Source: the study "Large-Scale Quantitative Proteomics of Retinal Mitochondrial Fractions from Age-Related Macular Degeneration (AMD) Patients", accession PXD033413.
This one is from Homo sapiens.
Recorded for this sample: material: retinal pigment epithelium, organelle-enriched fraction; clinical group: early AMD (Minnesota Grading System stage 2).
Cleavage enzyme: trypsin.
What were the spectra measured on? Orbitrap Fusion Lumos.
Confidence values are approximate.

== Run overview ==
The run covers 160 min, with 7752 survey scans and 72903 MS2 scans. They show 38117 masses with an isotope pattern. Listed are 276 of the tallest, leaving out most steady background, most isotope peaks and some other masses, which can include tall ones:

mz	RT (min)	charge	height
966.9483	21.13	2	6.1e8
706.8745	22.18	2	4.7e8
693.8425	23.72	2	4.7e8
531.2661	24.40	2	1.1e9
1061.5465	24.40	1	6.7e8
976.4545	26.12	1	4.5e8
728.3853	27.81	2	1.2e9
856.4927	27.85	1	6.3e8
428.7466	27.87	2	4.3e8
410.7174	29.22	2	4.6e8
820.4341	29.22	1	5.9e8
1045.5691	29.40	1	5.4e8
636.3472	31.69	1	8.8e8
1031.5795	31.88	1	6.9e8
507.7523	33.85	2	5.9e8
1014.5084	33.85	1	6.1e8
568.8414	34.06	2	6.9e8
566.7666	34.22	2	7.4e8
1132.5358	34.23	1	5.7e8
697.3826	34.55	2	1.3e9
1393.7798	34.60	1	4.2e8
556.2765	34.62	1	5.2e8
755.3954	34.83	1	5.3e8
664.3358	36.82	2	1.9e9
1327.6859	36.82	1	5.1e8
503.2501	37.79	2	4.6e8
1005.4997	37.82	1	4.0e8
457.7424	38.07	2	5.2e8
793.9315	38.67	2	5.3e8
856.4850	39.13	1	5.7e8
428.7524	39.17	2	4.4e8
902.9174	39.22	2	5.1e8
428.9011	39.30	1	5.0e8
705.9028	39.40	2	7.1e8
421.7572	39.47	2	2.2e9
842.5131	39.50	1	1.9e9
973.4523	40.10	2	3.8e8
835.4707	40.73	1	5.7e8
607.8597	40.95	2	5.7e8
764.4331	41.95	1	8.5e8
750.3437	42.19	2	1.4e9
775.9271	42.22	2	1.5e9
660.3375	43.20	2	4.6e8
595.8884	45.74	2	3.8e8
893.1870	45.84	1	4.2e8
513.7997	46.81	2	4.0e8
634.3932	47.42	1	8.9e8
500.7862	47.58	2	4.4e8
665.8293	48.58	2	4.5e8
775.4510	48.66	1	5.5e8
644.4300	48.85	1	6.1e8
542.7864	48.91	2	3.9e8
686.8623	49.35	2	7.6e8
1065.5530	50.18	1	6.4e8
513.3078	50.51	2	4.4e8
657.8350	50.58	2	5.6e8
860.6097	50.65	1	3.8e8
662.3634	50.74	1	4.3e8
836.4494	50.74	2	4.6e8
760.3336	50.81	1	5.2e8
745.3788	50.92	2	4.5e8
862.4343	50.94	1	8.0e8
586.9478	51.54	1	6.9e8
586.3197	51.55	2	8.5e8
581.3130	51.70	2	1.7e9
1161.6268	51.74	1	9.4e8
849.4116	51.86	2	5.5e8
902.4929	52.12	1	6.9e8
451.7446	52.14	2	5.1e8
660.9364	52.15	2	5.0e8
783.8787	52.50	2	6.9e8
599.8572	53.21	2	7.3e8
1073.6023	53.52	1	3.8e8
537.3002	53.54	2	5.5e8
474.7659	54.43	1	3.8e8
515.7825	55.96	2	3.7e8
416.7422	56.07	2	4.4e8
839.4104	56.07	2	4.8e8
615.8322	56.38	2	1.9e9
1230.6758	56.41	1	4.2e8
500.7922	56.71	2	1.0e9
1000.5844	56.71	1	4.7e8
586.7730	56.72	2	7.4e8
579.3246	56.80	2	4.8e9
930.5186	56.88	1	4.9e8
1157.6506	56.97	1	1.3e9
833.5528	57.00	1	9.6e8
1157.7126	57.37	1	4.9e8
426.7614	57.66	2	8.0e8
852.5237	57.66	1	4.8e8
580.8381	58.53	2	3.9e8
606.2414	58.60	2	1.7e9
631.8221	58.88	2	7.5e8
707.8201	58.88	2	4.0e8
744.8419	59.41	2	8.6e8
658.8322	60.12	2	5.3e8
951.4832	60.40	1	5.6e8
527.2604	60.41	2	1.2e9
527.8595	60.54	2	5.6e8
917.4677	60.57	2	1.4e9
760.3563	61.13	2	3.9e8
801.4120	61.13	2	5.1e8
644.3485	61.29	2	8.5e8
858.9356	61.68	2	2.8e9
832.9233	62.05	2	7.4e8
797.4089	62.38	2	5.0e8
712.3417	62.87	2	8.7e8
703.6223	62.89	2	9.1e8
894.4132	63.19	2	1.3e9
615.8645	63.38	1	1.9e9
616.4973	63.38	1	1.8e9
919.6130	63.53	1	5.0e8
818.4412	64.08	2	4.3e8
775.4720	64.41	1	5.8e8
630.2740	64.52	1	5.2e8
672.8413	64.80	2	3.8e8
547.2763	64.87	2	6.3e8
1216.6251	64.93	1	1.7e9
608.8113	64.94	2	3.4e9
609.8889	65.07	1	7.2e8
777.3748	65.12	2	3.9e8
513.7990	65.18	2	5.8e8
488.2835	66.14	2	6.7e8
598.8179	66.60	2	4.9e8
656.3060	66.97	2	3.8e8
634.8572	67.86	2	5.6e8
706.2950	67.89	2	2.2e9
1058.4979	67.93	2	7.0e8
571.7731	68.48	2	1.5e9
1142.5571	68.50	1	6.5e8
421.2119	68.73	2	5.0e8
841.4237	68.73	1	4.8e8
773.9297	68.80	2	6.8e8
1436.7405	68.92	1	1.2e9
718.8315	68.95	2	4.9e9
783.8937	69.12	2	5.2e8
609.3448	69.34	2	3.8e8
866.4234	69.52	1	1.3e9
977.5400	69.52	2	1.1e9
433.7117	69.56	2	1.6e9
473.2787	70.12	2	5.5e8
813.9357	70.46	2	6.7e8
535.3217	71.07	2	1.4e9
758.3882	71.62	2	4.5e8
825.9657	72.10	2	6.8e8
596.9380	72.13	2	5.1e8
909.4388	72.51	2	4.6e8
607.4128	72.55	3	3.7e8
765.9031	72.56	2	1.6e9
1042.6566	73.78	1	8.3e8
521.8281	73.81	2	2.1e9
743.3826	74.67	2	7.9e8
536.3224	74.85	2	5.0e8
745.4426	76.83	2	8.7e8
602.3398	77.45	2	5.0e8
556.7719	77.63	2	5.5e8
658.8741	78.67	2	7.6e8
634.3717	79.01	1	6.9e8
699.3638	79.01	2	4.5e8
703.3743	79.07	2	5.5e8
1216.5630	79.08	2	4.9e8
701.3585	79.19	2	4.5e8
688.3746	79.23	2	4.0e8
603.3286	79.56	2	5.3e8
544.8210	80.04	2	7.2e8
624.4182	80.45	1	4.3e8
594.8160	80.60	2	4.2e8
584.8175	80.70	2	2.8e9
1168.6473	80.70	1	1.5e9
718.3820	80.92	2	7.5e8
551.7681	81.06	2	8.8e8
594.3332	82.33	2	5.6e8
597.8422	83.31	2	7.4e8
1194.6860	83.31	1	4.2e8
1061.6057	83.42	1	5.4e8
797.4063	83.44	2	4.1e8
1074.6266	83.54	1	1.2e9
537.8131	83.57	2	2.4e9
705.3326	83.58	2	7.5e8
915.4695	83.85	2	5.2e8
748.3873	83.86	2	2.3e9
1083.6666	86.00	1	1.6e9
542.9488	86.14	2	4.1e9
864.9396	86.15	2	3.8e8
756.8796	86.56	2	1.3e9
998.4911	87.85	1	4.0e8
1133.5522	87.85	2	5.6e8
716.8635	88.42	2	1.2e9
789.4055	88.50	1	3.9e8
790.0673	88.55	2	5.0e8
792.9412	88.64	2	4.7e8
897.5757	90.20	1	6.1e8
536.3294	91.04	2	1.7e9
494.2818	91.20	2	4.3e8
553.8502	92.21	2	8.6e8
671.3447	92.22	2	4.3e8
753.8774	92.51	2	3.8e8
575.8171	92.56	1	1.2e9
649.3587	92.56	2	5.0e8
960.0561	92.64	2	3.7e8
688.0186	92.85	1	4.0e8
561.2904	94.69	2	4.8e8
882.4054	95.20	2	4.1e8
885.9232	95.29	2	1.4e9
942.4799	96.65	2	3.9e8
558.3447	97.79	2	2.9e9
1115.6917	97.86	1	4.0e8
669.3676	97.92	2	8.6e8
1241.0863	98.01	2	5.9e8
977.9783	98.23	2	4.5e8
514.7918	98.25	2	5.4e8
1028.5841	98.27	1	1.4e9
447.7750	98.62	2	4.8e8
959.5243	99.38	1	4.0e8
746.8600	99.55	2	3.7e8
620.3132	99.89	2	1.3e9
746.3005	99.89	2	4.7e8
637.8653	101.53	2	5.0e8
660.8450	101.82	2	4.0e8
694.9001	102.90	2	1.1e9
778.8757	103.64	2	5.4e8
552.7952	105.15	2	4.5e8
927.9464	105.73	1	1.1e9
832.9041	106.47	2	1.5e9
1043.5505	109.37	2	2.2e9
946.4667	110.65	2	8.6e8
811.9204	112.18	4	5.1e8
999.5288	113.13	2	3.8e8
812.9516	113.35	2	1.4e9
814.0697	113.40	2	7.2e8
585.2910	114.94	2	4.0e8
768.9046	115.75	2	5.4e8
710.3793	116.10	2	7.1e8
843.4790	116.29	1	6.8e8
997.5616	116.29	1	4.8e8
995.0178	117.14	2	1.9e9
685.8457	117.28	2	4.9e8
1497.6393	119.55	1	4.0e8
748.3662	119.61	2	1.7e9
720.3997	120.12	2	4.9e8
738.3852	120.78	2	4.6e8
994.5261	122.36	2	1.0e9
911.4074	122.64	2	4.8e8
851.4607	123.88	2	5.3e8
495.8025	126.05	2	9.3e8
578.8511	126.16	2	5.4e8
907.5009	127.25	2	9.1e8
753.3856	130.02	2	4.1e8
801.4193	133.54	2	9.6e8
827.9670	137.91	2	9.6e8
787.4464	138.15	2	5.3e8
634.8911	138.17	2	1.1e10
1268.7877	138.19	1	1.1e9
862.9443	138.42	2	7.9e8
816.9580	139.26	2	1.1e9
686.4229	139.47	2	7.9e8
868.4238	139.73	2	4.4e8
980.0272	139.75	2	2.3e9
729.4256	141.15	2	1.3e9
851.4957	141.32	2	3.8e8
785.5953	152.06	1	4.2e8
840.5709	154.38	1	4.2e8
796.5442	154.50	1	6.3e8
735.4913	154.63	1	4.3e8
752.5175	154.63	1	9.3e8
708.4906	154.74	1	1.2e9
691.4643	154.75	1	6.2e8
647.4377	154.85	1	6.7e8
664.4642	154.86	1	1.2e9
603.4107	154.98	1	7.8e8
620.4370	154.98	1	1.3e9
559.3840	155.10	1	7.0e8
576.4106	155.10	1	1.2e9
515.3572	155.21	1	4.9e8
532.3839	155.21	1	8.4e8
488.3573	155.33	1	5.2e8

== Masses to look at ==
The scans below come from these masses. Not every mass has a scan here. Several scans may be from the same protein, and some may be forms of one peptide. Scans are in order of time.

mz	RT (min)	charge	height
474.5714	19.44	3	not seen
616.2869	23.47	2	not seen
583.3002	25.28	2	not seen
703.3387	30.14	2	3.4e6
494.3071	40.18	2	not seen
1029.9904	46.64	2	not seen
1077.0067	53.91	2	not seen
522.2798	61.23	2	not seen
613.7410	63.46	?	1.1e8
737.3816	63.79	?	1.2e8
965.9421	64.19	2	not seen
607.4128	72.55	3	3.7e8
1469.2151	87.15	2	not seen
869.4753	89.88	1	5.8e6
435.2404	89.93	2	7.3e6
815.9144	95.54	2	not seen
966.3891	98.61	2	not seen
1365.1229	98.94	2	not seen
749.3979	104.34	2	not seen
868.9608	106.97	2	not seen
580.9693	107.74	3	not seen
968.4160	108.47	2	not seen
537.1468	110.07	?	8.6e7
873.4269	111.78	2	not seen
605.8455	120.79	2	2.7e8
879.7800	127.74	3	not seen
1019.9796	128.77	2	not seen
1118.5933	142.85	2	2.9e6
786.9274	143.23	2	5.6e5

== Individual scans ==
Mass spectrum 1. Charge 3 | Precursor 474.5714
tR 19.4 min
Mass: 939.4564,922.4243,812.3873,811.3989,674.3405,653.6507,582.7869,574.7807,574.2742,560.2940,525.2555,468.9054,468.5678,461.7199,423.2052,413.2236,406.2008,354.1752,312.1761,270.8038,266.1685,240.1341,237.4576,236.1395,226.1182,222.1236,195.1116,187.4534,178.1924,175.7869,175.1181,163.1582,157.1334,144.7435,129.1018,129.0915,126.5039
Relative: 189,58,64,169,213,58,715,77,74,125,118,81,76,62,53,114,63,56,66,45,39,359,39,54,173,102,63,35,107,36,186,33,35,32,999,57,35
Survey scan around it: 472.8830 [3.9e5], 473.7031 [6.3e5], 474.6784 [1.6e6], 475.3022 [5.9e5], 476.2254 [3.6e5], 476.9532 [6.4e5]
Likeliest peptide: EKPQQHNFTHR 99%
Protein: Transducin beta-like protein 2 (TBL2, Q9Y4P3)
Assigned peaks: 175.1181 is y1, 312.1761 is y2, 413.2236 is y3, 560.2940 is y4, 674.3405 is y5, 811.3989 is y6, 406.2008 is y6^2, 939.4564 is y7, 582.7869 is y9^2, 922.4243 is y7-17, 461.7199 is y7-17^2, 525.2555 is y8-18^2, 574.2742 is y9-17^2, 240.1341 is b2-18, 423.2052 is b7-17^2, 468.5678 is p-18^3, 468.9054 is p-17^3, 226.1182 is internal PQ, 354.1752 is internal PQQ, 574.7807 is y9-17^2+i

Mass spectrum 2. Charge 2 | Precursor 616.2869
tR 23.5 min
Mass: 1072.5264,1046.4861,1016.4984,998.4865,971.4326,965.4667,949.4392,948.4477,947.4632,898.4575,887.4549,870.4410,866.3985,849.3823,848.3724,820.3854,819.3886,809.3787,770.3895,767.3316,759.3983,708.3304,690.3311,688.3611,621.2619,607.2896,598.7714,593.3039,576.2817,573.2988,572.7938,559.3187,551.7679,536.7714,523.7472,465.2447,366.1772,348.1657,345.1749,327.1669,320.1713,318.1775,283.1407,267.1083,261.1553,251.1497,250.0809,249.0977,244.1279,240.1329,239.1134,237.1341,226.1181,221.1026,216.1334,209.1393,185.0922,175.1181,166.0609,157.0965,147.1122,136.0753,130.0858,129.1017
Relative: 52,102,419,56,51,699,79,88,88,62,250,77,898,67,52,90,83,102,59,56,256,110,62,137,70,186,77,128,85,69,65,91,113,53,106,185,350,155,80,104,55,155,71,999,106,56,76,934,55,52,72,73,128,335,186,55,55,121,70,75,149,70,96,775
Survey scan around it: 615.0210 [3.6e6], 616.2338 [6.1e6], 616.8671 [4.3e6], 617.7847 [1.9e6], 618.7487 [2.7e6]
Likeliest peptide: EHVGTDQFGNK 99%
Protein: NADH dehydrogenase [ubiquinone] 1 alpha subcomplex assembly factor 2 (NDUFAF2, Q8N183)
Assigned peaks: 147.1122 is y1, 261.1553 is y2, 318.1775 is y3, 465.2447 is y4, 593.3039 is y5, 708.3304 is y6, 809.3787 is y7, 866.3985 is y8, 965.4667 is y9, 551.7679 is y10^2, 267.1083 is b2, 366.1772 is b3, 767.3316 is b7, 129.1017 is y1-18, 130.0858 is y1-17, 244.1279 is y2-17, 576.2817 is y5-17, 947.4632 is y9-18, 948.4477 is y9-17, 249.0977 is b2-18, 348.1657 is b3-18, 621.2619 is b6-18, 239.1134 is a2, 157.0965 is internal VG, 209.1393 is internal HV-28, 237.1341 is internal HV

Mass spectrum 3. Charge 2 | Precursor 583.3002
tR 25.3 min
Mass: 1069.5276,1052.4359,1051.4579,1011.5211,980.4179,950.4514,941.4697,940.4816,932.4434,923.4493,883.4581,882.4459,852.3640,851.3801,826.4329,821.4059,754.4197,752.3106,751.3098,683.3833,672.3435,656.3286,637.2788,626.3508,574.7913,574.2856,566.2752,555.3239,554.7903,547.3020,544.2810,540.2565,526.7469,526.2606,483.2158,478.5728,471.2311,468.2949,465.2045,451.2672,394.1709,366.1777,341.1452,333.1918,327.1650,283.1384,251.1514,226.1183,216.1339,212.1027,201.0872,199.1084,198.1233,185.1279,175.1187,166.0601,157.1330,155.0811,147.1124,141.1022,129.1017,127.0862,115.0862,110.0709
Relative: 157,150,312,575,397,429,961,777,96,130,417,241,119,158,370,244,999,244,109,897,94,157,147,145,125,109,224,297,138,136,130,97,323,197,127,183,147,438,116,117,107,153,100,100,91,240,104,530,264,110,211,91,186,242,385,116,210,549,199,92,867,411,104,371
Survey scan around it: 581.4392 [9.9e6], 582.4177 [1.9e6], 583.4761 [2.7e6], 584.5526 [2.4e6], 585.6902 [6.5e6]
Likeliest peptide: GPAGEAGASPPVR 99%
Protein: Beta-2-syntrophin (SNTB2, Q13425)
Assigned peaks: 175.1187 is y1, 468.2949 is y4, 555.3239 is y5, 683.3833 is y7, 754.4197 is y8, 883.4581 is y9, 940.4816 is y10, 1011.5211 is y11, 554.7903 is y12^2, 155.0811 is b2, 226.1183 is b3, 283.1384 is b4, 483.2158 is b6, 451.2672 is y4-17, 333.1918 is y7-18^2, 923.4493 is y10-17, 394.1709 is b5-18, 465.2045 is b6-18, 127.0862 is a2, 198.1233 is a3, 574.7913 is p-17^2, 201.0872 is internal EA

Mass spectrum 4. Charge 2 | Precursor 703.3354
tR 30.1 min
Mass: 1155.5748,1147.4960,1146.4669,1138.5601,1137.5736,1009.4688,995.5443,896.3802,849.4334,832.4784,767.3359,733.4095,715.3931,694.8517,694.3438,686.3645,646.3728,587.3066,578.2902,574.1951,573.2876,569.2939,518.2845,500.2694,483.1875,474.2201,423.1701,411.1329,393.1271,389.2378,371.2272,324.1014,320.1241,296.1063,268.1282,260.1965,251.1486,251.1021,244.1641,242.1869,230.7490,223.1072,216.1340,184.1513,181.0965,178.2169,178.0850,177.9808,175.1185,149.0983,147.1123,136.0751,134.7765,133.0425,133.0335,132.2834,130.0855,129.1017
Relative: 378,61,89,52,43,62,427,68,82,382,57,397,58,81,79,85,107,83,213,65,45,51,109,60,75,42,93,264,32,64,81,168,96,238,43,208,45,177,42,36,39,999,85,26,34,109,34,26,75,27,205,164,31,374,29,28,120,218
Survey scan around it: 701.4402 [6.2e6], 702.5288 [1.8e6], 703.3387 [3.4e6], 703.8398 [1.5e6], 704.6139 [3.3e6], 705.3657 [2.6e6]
Likeliest peptide: SYC(cam)YVSKEELK 99%
Protein: Isopentenyl-diphosphate Delta-isomerase 1 (IDI1, Q13907)
Assigned peaks: 147.1123 is y1, 260.1965 is y2, 389.2378 is y3, 518.2845 is y4, 646.3728 is y5, 733.4095 is y6, 832.4784 is y7, 995.5443 is y8, 1155.5748 is y9, 578.2902 is y9^2, 251.1021 is b2, 411.1329 is b3, 574.1951 is b4, 1146.4669 is b9, 129.1017 is y1-18, 130.0855 is y1-17, 242.1869 is y2-18, 371.2272 is y3-18, 500.2694 is y4-18, 715.3931 is y6-18, 1137.5736 is y9-18, 1138.5601 is y9-17, 393.1271 is b3-18, 223.1072 is a2, 216.1340 is internal SK, 296.1063 is internal YC(cam)-28, 324.1014 is internal YC(cam), 423.1701 is internal C(cam)YV, 474.2201 is internal SKEE, 133.0425 is Imm-C(cam), 136.0751 is Imm-Y

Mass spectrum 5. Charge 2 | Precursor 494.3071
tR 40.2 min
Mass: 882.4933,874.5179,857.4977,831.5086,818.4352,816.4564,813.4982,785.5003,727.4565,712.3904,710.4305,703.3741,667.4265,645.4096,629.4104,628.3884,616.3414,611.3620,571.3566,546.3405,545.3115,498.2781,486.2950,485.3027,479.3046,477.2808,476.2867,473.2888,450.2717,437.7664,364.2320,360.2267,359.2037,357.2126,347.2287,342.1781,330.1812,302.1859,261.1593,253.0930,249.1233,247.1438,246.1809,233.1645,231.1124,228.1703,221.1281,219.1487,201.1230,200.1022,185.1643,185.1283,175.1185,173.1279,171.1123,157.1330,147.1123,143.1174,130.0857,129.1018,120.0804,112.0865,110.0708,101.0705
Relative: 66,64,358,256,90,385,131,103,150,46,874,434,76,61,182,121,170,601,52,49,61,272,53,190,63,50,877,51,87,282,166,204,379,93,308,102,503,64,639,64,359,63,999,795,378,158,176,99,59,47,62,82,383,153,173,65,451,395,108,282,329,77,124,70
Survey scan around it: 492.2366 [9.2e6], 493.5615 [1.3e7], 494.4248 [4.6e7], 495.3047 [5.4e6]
Likeliest peptide: LFVIRPSR 99%
Protein: NADH dehydrogenase [ubiquinone] 1 beta subcomplex subunit 5, mitochondrial (NDUFB5, O43674)
Assigned peaks: 175.1185 is y1, 359.2037 is y3, 628.3884 is y5, 727.4565 is y6, 364.2320 is y6^2, 874.5179 is y7, 437.7664 is y7^2, 261.1593 is b2, 360.2267 is b3, 629.4104 is b5, 813.4982 is b7, 342.1781 is y3-17, 498.2781 is y4-17, 611.3620 is y5-17, 710.4305 is y6-17, 857.4977 is y7-17, 233.1645 is a2, 785.5003 is a7, 485.3027 is p-18^2, 219.1487 is internal FV-28, 247.1438 is internal FV, 112.0865 is Imm-R-17, 120.0804 is Imm-F

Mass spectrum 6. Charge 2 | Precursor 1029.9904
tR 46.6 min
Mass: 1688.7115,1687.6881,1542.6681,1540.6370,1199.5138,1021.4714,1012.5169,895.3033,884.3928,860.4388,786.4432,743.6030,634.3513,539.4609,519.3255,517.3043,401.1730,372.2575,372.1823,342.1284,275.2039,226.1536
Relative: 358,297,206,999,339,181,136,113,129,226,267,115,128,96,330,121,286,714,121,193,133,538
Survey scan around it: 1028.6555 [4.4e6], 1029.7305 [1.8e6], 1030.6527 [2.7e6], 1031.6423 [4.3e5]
Likeliest peptide: REDGGYTFTATPEDFPKK 90%
Protein: Transducin beta-like protein 2 (TBL2, Q9Y4P3)
Assigned peaks: 275.2039 is y2, 372.2575 is y3, 519.3255 is y4, 634.3513 is y5, 860.4388 is y7, 401.1730 is b3, 1199.5138 is b11, 1540.6370 is b14, 1687.6881 is b15, 1021.4714 is p-17^2, 226.1536 is internal PK, 342.1284 is internal PED

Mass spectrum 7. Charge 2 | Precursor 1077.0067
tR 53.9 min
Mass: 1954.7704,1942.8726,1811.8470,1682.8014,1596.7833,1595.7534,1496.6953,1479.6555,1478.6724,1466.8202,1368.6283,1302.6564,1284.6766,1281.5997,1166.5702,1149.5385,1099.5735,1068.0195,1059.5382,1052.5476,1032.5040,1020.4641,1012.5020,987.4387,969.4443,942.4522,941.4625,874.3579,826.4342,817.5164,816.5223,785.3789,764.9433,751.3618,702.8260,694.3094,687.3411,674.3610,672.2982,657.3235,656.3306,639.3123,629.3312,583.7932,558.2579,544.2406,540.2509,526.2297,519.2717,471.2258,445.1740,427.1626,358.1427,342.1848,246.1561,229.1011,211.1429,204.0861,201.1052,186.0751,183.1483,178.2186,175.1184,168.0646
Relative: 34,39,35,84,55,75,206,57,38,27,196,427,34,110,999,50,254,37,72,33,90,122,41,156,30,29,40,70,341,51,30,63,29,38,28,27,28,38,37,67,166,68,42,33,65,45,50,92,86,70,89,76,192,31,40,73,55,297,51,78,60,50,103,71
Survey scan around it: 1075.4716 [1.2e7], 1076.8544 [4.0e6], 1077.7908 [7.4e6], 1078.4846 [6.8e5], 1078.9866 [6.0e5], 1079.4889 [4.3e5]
Likeliest peptide: IPMESVQSDPQN(deam)GIHC(cam)IAR 99%
Protein: Electrogenic sodium bicarbonate cotransporter 4 (SLC4A5, Q9BY07)
Assigned peaks: 175.1184 is y1, 246.1561 is y2, 519.2717 is y4, 656.3306 is y5, 826.4342 is y7, 941.4625 is y8, 1166.5702 is y10, 583.7932 is y10^2, 1281.5997 is y11, 1368.6283 is y12, 1496.6953 is y13, 1595.7534 is y14, 1682.8014 is y15, 1811.8470 is y16, 1942.8726 is y17, 1020.4641 is y18^2, 211.1429 is b2, 342.1848 is b3, 471.2258 is b4, 558.2579 is b5, 657.3235 is b6, 785.3789 is b7, 987.4387 is b9, 1149.5385 is y10-17, 1478.6724 is y13-18, 540.2509 is b5-18, 639.3123 is b6-18, 969.4443 is b9-18, 183.1483 is a2, 629.3312 is a6, 201.1052 is internal PM-28, 229.1011 is internal PM, 358.1427 is internal PME, 445.1740 is internal PMES, 544.2406 is internal PMESV, 672.2982 is internal PMESVQ

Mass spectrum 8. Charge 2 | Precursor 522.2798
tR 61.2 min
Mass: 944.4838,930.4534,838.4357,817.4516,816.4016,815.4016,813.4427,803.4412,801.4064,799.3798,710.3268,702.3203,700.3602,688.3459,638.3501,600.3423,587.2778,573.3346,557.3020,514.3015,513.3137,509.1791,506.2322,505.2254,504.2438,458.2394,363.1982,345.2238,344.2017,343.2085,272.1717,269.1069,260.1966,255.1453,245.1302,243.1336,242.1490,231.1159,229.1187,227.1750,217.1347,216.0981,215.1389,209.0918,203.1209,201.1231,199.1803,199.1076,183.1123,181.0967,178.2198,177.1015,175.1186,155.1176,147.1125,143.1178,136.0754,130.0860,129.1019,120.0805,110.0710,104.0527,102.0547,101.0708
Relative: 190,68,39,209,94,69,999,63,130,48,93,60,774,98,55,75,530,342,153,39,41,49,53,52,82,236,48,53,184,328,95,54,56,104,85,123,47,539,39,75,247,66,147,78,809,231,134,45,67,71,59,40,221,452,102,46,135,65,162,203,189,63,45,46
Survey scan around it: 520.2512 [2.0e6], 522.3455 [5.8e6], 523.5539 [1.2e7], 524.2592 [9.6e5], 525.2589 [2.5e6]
Likeliest peptide: VMLLEDAPR 99%
Protein: Bombesin receptor-activated protein C6orf89 (C6orf89, Q6UWU4)
Assigned peaks: 175.1186 is y1, 272.1717 is y2, 343.2085 is y3, 458.2394 is y4, 587.2778 is y5, 700.3602 is y6, 813.4427 is y7, 944.4838 is y8, 231.1159 is b2, 344.2017 is b3, 255.1453 is y2-17, 203.1209 is a2, 199.1803 is internal LL-28, 215.1389 is internal LE-28, 217.1347 is internal ML-28, 227.1750 is internal LL, 243.1336 is internal LE, 245.1302 is internal ML, 102.0547 is Imm-E, 104.0527 is Imm-M

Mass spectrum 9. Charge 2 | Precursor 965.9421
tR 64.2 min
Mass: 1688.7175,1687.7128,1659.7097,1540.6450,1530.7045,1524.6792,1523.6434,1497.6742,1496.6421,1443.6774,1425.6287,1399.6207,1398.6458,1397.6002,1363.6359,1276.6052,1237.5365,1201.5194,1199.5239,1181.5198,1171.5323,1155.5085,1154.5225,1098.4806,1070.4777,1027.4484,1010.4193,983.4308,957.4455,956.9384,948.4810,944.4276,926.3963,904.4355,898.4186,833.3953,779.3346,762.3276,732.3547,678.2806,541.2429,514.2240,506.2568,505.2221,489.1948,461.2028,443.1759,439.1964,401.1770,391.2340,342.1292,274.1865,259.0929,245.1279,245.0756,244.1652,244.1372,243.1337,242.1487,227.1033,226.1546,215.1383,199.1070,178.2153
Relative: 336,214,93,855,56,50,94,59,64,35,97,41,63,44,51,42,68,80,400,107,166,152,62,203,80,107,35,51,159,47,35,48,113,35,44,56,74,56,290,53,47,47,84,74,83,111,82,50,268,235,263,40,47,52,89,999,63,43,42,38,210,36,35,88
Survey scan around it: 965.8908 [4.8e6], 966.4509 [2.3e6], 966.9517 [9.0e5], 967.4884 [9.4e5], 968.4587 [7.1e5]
Compared with scan 6, the neutral mass is about 128.10 Da lighter. The peaks in common include scan 6's b3, b11, b14 and b15. Moved by the same mass: scan 6's y3 to 244.1652 (y2 here), y4 to 391.2340 (y3 here), y5 to 506.2568 (y4 here), y7 to 732.3547 (y6 here).
Likeliest peptide: REDGGYTFTATPEDFPK 99%
Protein: Transducin beta-like protein 2 (TBL2, Q9Y4P3)
Assigned peaks: 244.1652 is y2, 391.2340 is y3, 506.2568 is y4, 732.3547 is y6, 833.3953 is y7, 904.4355 is y8, 1530.7045 is y14, 401.1770 is b3, 678.2806 is b6, 779.3346 is b7, 926.3963 is b8, 1027.4484 is b9, 514.2240 is b9^2, 1098.4806 is b10, 1199.5239 is b11, 1425.6287 is b13, 1540.6450 is b14, 1687.7128 is b15, 226.1546 is y2-18, 1398.6458 is y12-18, 1399.6207 is y12-17, 1010.4193 is b9-17, 505.2221 is b9-18^2, 1181.5198 is b11-18, 1523.6434 is b14-17, 1171.5323 is a11, 956.9384 is p-18^2, 199.1070 is internal TP, 227.1033 is internal PE, 245.0756 is internal ED, 245.1279 is internal FP, 342.1292 is internal PED, 443.1759 is internal TPED, 489.1948 is internal PEDF, 1688.7175 is b15+i

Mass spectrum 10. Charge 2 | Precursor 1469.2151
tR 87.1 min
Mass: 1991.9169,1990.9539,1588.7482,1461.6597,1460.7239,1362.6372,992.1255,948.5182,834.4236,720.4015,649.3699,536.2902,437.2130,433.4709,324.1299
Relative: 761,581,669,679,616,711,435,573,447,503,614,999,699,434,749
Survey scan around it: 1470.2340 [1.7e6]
Likeliest peptide: GHELVLANIAESDAGVYTC(cam)HAANLAGQR 90%
Protein: Inactive tyrosine-protein kinase 7 (PTK7, Q13308)
Assigned peaks: 1460.7239 is y13, 1588.7482 is y15, 324.1299 is b3, 437.2130 is b4, 536.2902 is b5, 649.3699 is b6, 720.4015 is b7

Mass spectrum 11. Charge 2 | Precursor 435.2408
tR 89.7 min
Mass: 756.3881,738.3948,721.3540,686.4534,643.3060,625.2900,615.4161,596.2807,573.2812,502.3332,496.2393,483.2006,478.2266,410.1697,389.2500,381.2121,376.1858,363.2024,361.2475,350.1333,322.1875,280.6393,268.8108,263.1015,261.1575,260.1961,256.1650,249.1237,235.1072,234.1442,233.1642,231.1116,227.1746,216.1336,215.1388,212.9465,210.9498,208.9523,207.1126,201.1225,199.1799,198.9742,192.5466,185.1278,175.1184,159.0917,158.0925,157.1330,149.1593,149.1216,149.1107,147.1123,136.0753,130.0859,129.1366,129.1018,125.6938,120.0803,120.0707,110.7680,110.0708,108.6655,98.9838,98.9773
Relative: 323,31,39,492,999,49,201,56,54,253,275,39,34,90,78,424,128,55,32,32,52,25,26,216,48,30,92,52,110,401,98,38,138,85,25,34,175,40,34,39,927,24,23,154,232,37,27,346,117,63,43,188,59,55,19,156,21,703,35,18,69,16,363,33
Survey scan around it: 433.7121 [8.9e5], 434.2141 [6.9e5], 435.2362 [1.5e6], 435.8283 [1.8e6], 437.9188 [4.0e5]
Likeliest peptide: LLFDFSK 99%
Protein: Electrogenic sodium bicarbonate cotransporter 4 (SLC4A5, Q9BY07)
Assigned peaks: 147.1123 is y1, 234.1442 is y2, 381.2121 is y3, 496.2393 is y4, 643.3060 is y5, 756.3881 is y6, 227.1746 is b2, 129.1018 is y1-18, 130.0859 is y1-17, 216.1336 is y2-18, 363.2024 is y3-18, 478.2266 is y4-18, 625.2900 is y5-18, 199.1799 is a2, 207.1126 is internal FS-28, 233.1642 is internal LF-28, 235.1072 is internal FS, 261.1575 is internal LF, 263.1015 is internal FD, 350.1333 is internal DFS, 376.1858 is internal LFD, 410.1697 is internal FDF, 120.0803 is Imm-F
Further peaks fit a co-eluting peptide: ALAILTLR, 2+, precursor 435.79. Ions: 175.1184 is y1, 185.1278 is b2, 256.1650 is b3, 389.2500 is y3, 502.3332 is y4, 615.4161 is y5, 686.4534 is y6

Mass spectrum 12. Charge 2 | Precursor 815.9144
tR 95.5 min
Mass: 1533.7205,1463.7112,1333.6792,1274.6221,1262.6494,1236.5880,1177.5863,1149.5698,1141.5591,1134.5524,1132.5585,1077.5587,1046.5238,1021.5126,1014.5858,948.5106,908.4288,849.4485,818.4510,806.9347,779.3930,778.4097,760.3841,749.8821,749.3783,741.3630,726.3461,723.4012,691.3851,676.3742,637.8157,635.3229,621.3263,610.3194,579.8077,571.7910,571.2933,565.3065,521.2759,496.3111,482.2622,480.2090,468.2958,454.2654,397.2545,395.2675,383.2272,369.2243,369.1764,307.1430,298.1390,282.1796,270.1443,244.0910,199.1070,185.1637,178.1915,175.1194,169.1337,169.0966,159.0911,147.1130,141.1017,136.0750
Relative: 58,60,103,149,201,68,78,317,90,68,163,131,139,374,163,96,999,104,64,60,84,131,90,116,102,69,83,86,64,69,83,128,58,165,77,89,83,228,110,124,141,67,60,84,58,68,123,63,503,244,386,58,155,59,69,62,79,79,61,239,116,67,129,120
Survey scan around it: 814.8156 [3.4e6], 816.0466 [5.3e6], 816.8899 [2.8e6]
Likeliest peptide: PAEALQLPMDYVQR 99%
Protein: Phenylalanine--tRNA ligase alpha subunit (FARSA, Q9Y285)
Assigned peaks: 175.1194 is y1, 565.3065 is y4, 908.4288 is y7, 1021.5126 is y8, 1149.5698 is y9, 1262.6494 is y10, 1333.6792 is y11, 169.0966 is b2, 298.1390 is b3, 369.1764 is b4, 482.2622 is b5, 610.3194 is b6, 723.4012 is b7, 141.1017 is a2, 270.1443 is a3, 454.2654 is a5, 136.0750 is Imm-Y

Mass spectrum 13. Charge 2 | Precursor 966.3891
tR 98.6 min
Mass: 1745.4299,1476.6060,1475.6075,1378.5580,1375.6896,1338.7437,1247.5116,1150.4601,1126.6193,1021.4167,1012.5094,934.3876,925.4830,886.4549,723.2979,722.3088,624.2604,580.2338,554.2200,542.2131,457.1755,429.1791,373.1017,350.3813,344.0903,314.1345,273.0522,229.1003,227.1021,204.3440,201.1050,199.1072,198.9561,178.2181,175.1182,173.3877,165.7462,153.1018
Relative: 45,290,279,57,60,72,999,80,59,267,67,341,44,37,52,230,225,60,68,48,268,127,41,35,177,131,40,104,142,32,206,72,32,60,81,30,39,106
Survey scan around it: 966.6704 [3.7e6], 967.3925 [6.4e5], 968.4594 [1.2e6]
Likeliest peptide: C(pyrocam)EALPMPESPDAANC(cam)MR 75%
Protein: Tyrosine-protein kinase transmembrane receptor ROR2 (ROR2, Q01974), if the peptide is right
Assigned peaks: 175.1182 is y1, 580.2338 is y4, 722.3088 is y6, 934.3876 is y8, 1021.4167 is y9, 1150.4601 is y10, 1247.5116 is y11, 624.2604 is y11^2, 1378.5580 is y12, 1475.6075 is y13, 273.0522 is b2, 344.0903 is b3, 457.1755 is b4, 429.1791 is a4, 199.1072 is internal PE-28, 201.1050 is internal PM-28, 227.1021 is internal PE, 229.1003 is internal PM, 314.1345 is internal PES, 1476.6060 is y13+i

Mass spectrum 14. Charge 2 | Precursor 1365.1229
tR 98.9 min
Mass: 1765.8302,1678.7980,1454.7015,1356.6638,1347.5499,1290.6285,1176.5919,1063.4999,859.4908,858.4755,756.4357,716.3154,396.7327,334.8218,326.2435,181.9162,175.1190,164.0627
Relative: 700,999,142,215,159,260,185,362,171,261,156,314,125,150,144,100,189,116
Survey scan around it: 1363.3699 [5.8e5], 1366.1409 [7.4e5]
Likeliest peptide: WTC(cam)TQSSISPQYNIC(cam)EQMVQIR 90%
Protein: Cytoplasmic FMR1-interacting protein 2 (CYFIP2, Q96F07)
Assigned peaks: 175.1190 is y1, 1063.4999 is y8, 1176.5919 is y9, 1290.6285 is y10, 1678.7980 is y13, 1765.8302 is y14

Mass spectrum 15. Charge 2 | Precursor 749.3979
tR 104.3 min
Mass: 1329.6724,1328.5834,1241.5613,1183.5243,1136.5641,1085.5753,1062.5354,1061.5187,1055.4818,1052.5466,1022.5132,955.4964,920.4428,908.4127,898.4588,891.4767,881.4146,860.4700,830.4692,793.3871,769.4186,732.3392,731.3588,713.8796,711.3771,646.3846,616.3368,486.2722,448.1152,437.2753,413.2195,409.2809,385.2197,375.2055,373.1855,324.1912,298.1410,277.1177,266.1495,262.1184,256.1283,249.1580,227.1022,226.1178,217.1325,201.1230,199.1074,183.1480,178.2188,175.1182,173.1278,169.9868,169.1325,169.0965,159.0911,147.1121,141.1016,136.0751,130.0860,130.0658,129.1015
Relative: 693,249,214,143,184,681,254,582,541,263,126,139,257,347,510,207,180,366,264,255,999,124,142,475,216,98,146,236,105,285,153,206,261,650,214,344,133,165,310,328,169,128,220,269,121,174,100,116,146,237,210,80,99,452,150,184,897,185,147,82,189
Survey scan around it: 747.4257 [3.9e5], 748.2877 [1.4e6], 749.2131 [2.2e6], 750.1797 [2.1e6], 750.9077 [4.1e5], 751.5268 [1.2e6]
Likeliest peptide: APPFPQPQFIPMK 99%
Protein: Tyrosine-protein kinase transmembrane receptor ROR2 (ROR2, Q01974)
Assigned peaks: 147.1121 is y1, 375.2055 is y3, 860.4700 is y7, 1085.5753 is y9, 713.8796 is y12^2, 169.0965 is b2, 266.1495 is b3, 413.2195 is b4, 129.1015 is y1-18, 130.0860 is y1-17, 141.1016 is a2, 385.2197 is a4, 373.1855 is internal FPQ, 486.2722 is internal PQFI, 711.3771 is internal PQPQFI

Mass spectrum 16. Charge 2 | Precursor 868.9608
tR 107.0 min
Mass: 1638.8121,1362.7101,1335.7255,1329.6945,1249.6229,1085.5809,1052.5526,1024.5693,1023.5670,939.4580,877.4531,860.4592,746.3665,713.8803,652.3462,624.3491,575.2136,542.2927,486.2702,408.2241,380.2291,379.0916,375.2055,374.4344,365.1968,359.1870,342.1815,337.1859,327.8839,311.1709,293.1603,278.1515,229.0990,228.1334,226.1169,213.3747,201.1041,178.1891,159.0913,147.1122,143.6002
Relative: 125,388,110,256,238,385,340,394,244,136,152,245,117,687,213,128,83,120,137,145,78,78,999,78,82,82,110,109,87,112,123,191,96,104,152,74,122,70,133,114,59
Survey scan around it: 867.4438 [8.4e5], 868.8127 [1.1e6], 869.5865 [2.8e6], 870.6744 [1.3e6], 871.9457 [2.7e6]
Against scan 15, this peptide measures about 239.13 Da heavier. The peaks in common include scan 15's y1, y3, y7, y9 and y12^2. Shifted by that mass: that scan's b2 to 408.2241 (b4 here), b4 to 652.3462 (b6 here).
Likeliest peptide: (pyro)-QKAPPFPQPQFIPMK 99%
Protein: Tyrosine-protein kinase transmembrane receptor ROR2 (ROR2, Q01974)
Assigned peaks: 147.1122 is y1, 278.1515 is y2, 375.2055 is y3, 860.4592 is y7, 1085.5809 is y9, 1329.6945 is y11, 713.8803 is y12^2, 311.1709 is b3, 408.2241 is b4, 652.3462 is b6, 877.4531 is b8, 1249.6229 is b11, 1362.7101 is b12, 293.1603 is b3-18, 380.2291 is a4, 624.3491 is a6, 201.1041 is internal PM-28, 226.1169 is internal PQ, 229.0990 is internal PM, 342.1815 is internal PPF, 486.2702 is internal PQFI

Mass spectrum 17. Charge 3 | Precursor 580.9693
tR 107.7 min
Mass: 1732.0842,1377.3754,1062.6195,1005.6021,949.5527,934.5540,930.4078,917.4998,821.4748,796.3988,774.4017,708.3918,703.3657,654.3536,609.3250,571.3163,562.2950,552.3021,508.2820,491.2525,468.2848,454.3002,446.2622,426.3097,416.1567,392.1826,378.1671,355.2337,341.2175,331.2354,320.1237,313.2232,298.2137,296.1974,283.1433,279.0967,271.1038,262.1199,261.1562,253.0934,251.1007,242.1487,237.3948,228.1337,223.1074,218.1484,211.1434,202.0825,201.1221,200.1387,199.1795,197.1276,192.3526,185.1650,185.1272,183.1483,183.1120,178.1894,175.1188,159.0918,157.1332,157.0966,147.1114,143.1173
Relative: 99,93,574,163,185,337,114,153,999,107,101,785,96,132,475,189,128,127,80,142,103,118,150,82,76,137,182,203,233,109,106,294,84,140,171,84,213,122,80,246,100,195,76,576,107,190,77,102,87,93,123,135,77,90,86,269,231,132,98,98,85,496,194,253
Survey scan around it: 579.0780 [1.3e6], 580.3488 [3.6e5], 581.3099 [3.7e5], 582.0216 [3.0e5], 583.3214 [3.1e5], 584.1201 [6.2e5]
Likeliest peptide: none found

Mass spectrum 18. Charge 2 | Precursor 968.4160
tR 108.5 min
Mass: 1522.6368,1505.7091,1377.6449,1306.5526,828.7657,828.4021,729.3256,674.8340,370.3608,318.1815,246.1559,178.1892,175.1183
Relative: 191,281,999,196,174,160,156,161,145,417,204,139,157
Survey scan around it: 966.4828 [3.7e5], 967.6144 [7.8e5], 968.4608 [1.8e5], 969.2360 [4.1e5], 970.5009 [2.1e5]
Likeliest peptide: AGVDASESFEDVGHSSDAR 90%
Protein: Cytochrome b5 type B (CYB5B, O43169)
Assigned peaks: 175.1183 is y1, 246.1559 is y2, 729.3256 is y7, 828.4021 is y8, 1306.5526 is y12, 1522.6368 is y14

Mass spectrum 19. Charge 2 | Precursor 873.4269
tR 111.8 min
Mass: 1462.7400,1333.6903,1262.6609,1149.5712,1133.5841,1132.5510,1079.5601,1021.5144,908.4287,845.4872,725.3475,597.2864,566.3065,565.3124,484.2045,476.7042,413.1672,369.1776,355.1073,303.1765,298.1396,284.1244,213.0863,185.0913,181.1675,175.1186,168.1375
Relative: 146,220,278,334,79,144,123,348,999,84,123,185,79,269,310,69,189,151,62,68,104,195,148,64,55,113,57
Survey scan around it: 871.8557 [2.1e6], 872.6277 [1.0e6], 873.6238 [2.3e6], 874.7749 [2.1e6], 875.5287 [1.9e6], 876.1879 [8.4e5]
Relative to scan 12, this peptide measures about 115.03 Da heavier. Shared peaks include scan 12's y1, y4, y7, y8, y9, y10 and y11. Shifted by that mass: scan 12's b2 to 284.1244 (b3 here), b3 to 413.1672 (b4 here), b4 to 484.2045 (b5 here), b5 to 597.2864 (b6 here), b6 to 725.3475 (b7 here).
Likeliest peptide: DPAEALQLPMDYVQR 99%
Protein: Phenylalanine--tRNA ligase alpha subunit (FARSA, Q9Y285)
Assigned peaks: 175.1186 is y1, 303.1765 is y2, 565.3124 is y4, 908.4287 is y7, 1021.5144 is y8, 1149.5712 is y9, 1262.6609 is y10, 1333.6903 is y11, 1462.7400 is y12, 213.0863 is b2, 284.1244 is b3, 413.1672 is b4, 484.2045 is b5, 597.2864 is b6, 725.3475 is b7, 1132.5510 is y9-17, 185.0913 is a2, 298.1396 is internal PAE, 369.1776 is internal PAEA

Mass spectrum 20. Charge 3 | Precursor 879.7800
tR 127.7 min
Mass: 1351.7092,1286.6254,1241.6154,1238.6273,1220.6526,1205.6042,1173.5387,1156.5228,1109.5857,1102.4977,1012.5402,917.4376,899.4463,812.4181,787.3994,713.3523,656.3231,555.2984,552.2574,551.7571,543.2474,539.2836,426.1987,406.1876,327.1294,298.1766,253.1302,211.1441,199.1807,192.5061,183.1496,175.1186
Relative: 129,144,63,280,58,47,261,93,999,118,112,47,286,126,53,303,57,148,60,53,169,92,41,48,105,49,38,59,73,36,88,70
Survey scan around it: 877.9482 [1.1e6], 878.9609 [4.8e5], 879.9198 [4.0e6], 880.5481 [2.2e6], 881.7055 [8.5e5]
Likeliest peptide: LPDNVTFEEGALIEPLSVGIHAC(cam)R 98%
Protein: Sorbitol dehydrogenase (SORD, Q00796)
Assigned peaks: 175.1186 is y1, 406.1876 is y3, 543.2474 is y4, 656.3231 is y5, 713.3523 is y6, 812.4181 is y7, 899.4463 is y8, 1012.5402 is y9, 1109.5857 is y10, 555.2984 is y10^2, 1238.6273 is y11, 1351.7092 is y12, 211.1441 is b2, 539.2836 is b5, 787.3994 is b7, 1102.4977 is b10, 1173.5387 is b11, 1286.6254 is b12, 1205.6042 is y22-17^2, 1156.5228 is b11-17, 183.1496 is a2, 298.1766 is a3, 327.1294 is internal PDN, 426.1987 is internal PDNV

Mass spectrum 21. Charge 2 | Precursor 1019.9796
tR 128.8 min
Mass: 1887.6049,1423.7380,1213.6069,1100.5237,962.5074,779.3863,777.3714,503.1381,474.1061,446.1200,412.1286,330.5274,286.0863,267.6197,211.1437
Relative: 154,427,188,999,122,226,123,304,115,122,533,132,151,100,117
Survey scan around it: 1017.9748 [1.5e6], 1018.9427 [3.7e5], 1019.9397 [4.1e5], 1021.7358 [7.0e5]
Likeliest peptide: C(pyrocam)AAC(cam)GLPILPPEGSDETIR 40%
Protein: LIM domain-containing protein 1 (LIMD1, Q9UGP4), if the peptide is right
Assigned peaks: 777.3714 is y7, 1100.5237 is y10, 1213.6069 is y11, 1423.7380 is y13, 286.0863 is b3, 446.1200 is b4, 503.1381 is b5, 211.1437 is internal LP

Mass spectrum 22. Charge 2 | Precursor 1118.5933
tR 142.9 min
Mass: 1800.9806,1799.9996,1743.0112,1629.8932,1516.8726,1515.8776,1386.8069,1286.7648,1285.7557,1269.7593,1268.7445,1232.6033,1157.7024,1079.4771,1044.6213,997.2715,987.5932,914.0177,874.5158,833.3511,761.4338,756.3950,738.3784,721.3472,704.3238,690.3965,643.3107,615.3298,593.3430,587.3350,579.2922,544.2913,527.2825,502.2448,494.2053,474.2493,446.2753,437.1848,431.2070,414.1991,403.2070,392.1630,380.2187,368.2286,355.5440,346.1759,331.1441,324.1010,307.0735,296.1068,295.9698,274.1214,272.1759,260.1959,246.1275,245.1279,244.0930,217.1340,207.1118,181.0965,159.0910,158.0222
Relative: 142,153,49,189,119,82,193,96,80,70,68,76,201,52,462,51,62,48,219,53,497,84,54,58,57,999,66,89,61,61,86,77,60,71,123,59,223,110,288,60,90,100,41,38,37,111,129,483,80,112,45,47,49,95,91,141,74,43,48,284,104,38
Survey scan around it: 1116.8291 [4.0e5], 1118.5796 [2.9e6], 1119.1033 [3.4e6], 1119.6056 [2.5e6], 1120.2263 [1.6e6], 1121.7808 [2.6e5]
Likeliest peptide: YC(cam)IGLNETQLGIIAPFWLK 99%
Protein: Enoyl-CoA delta isomerase 1, mitochondrial (ECI1, P42126)
Assigned peaks: 260.1959 is y2, 446.2753 is y3, 593.3430 is y4, 690.3965 is y5, 761.4338 is y6, 874.5158 is y7, 987.5932 is y8, 1044.6213 is y9, 1157.7024 is y10, 1285.7557 is y11, 1386.8069 is y12, 1629.8932 is y14, 1799.9996 is y16, 324.1010 is b2, 437.1848 is b3, 494.2053 is b4, 1079.4771 is b9, 1268.7445 is y11-17, 833.3511 is b7-17, 296.1068 is a2, 217.1340 is internal PF-28, 244.0930 is internal NE, 245.1279 is internal PF, 246.1275 is internal C(cam)I-28, 274.1214 is internal C(cam)I, 331.1441 is internal C(cam)IG, 414.1991 is internal GLNE, 431.2070 is internal PFW, 502.2448 is internal APFW, 544.2913 is internal PFWL, 159.0910 is Imm-W, 1286.7648 is y11+i

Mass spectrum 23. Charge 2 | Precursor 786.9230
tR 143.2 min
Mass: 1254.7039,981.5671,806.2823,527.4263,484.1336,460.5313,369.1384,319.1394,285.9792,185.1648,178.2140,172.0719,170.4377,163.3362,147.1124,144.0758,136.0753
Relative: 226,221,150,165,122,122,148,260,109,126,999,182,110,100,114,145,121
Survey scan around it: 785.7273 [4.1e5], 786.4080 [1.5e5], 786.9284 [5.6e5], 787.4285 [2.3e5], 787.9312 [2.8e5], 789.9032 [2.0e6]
Likeliest peptide: NGFSSVLQFLGLYK 85%
Protein: Small COPII coat GTPase SAR1A (SAR1A, Q9NR31)
Assigned peaks: 147.1124 is y1, 981.5671 is y8, 1254.7039 is y11, 172.0719 is b2, 319.1394 is b3, 144.0758 is a2, 136.0753 is Imm-Y

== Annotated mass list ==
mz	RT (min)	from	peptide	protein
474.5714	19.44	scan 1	EKPQQHNFTHR	TBL2
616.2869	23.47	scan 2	EHVGTDQFGNK	NDUFAF2
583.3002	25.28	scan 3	GPAGEAGASPPVR	SNTB2
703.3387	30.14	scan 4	SYC(cam)YVSKEELK	IDI1
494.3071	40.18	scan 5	LFVIRPSR	NDUFB5
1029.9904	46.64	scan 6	REDGGYTFTATPEDFPKK	TBL2
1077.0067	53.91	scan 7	IPMESVQSDPQN(deam)GIHC(cam)IAR	SLC4A5
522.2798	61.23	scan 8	VMLLEDAPR	C6orf89
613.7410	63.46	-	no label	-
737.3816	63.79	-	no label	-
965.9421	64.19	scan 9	REDGGYTFTATPEDFPK	TBL2
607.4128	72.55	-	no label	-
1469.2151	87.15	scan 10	GHELVLANIAESDAGVYTC(cam)HAANLAGQR	PTK7
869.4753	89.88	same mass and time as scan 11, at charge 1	LLFDFSK	SLC4A5
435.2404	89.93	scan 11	LLFDFSK	SLC4A5
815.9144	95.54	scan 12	PAEALQLPMDYVQR	FARSA
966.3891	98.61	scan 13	C(pyrocam)EALPMPESPDAANC(cam)MR (uncertain)	ROR2, if the peptide is right
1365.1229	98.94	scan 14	WTC(cam)TQSSISPQYNIC(cam)EQMVQIR	CYFIP2
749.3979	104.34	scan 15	APPFPQPQFIPMK	ROR2
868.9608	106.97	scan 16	(pyro)-QKAPPFPQPQFIPMK	ROR2
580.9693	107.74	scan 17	no label	-
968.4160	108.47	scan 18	AGVDASESFEDVGHSSDAR	CYB5B
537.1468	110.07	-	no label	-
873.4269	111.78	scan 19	DPAEALQLPMDYVQR	FARSA
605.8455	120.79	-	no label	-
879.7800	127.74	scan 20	LPDNVTFEEGALIEPLSVGIHAC(cam)R	SORD
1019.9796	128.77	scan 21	C(pyrocam)AAC(cam)GLPILPPEGSDETIR (only a guess)	LIMD1, if the peptide is right
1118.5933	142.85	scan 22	YC(cam)IGLNETQLGIIAPFWLK	ECI1
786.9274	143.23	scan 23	NGFSSVLQFLGLYK	SAR1A

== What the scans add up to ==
- Scans 1, 6 and 9: 3 peptides of Transducin beta-like protein 2 (TBL2, Q9Y4P3). These scans cover residues 70-80 and 169-186 of its 447 residues.
- Scans 7 and 11: 2 peptides of Electrogenic sodium bicarbonate cotransporter 4 (SLC4A5, Q9BY07). These scans cover residues 590-596 and 1109-1127 of its 1137 residues.
- Scans 12 and 19: 2 peptides of Phenylalanine--tRNA ligase alpha subunit (FARSA, Q9Y285). These scans cover residues 281-295 of its 508 residues.
- Scans 15 and 16: 2 peptides of Tyrosine-protein kinase transmembrane receptor ROR2 (ROR2, Q01974). These scans cover residues 791-805 of its 943 residues. Scan 13 may belong here too.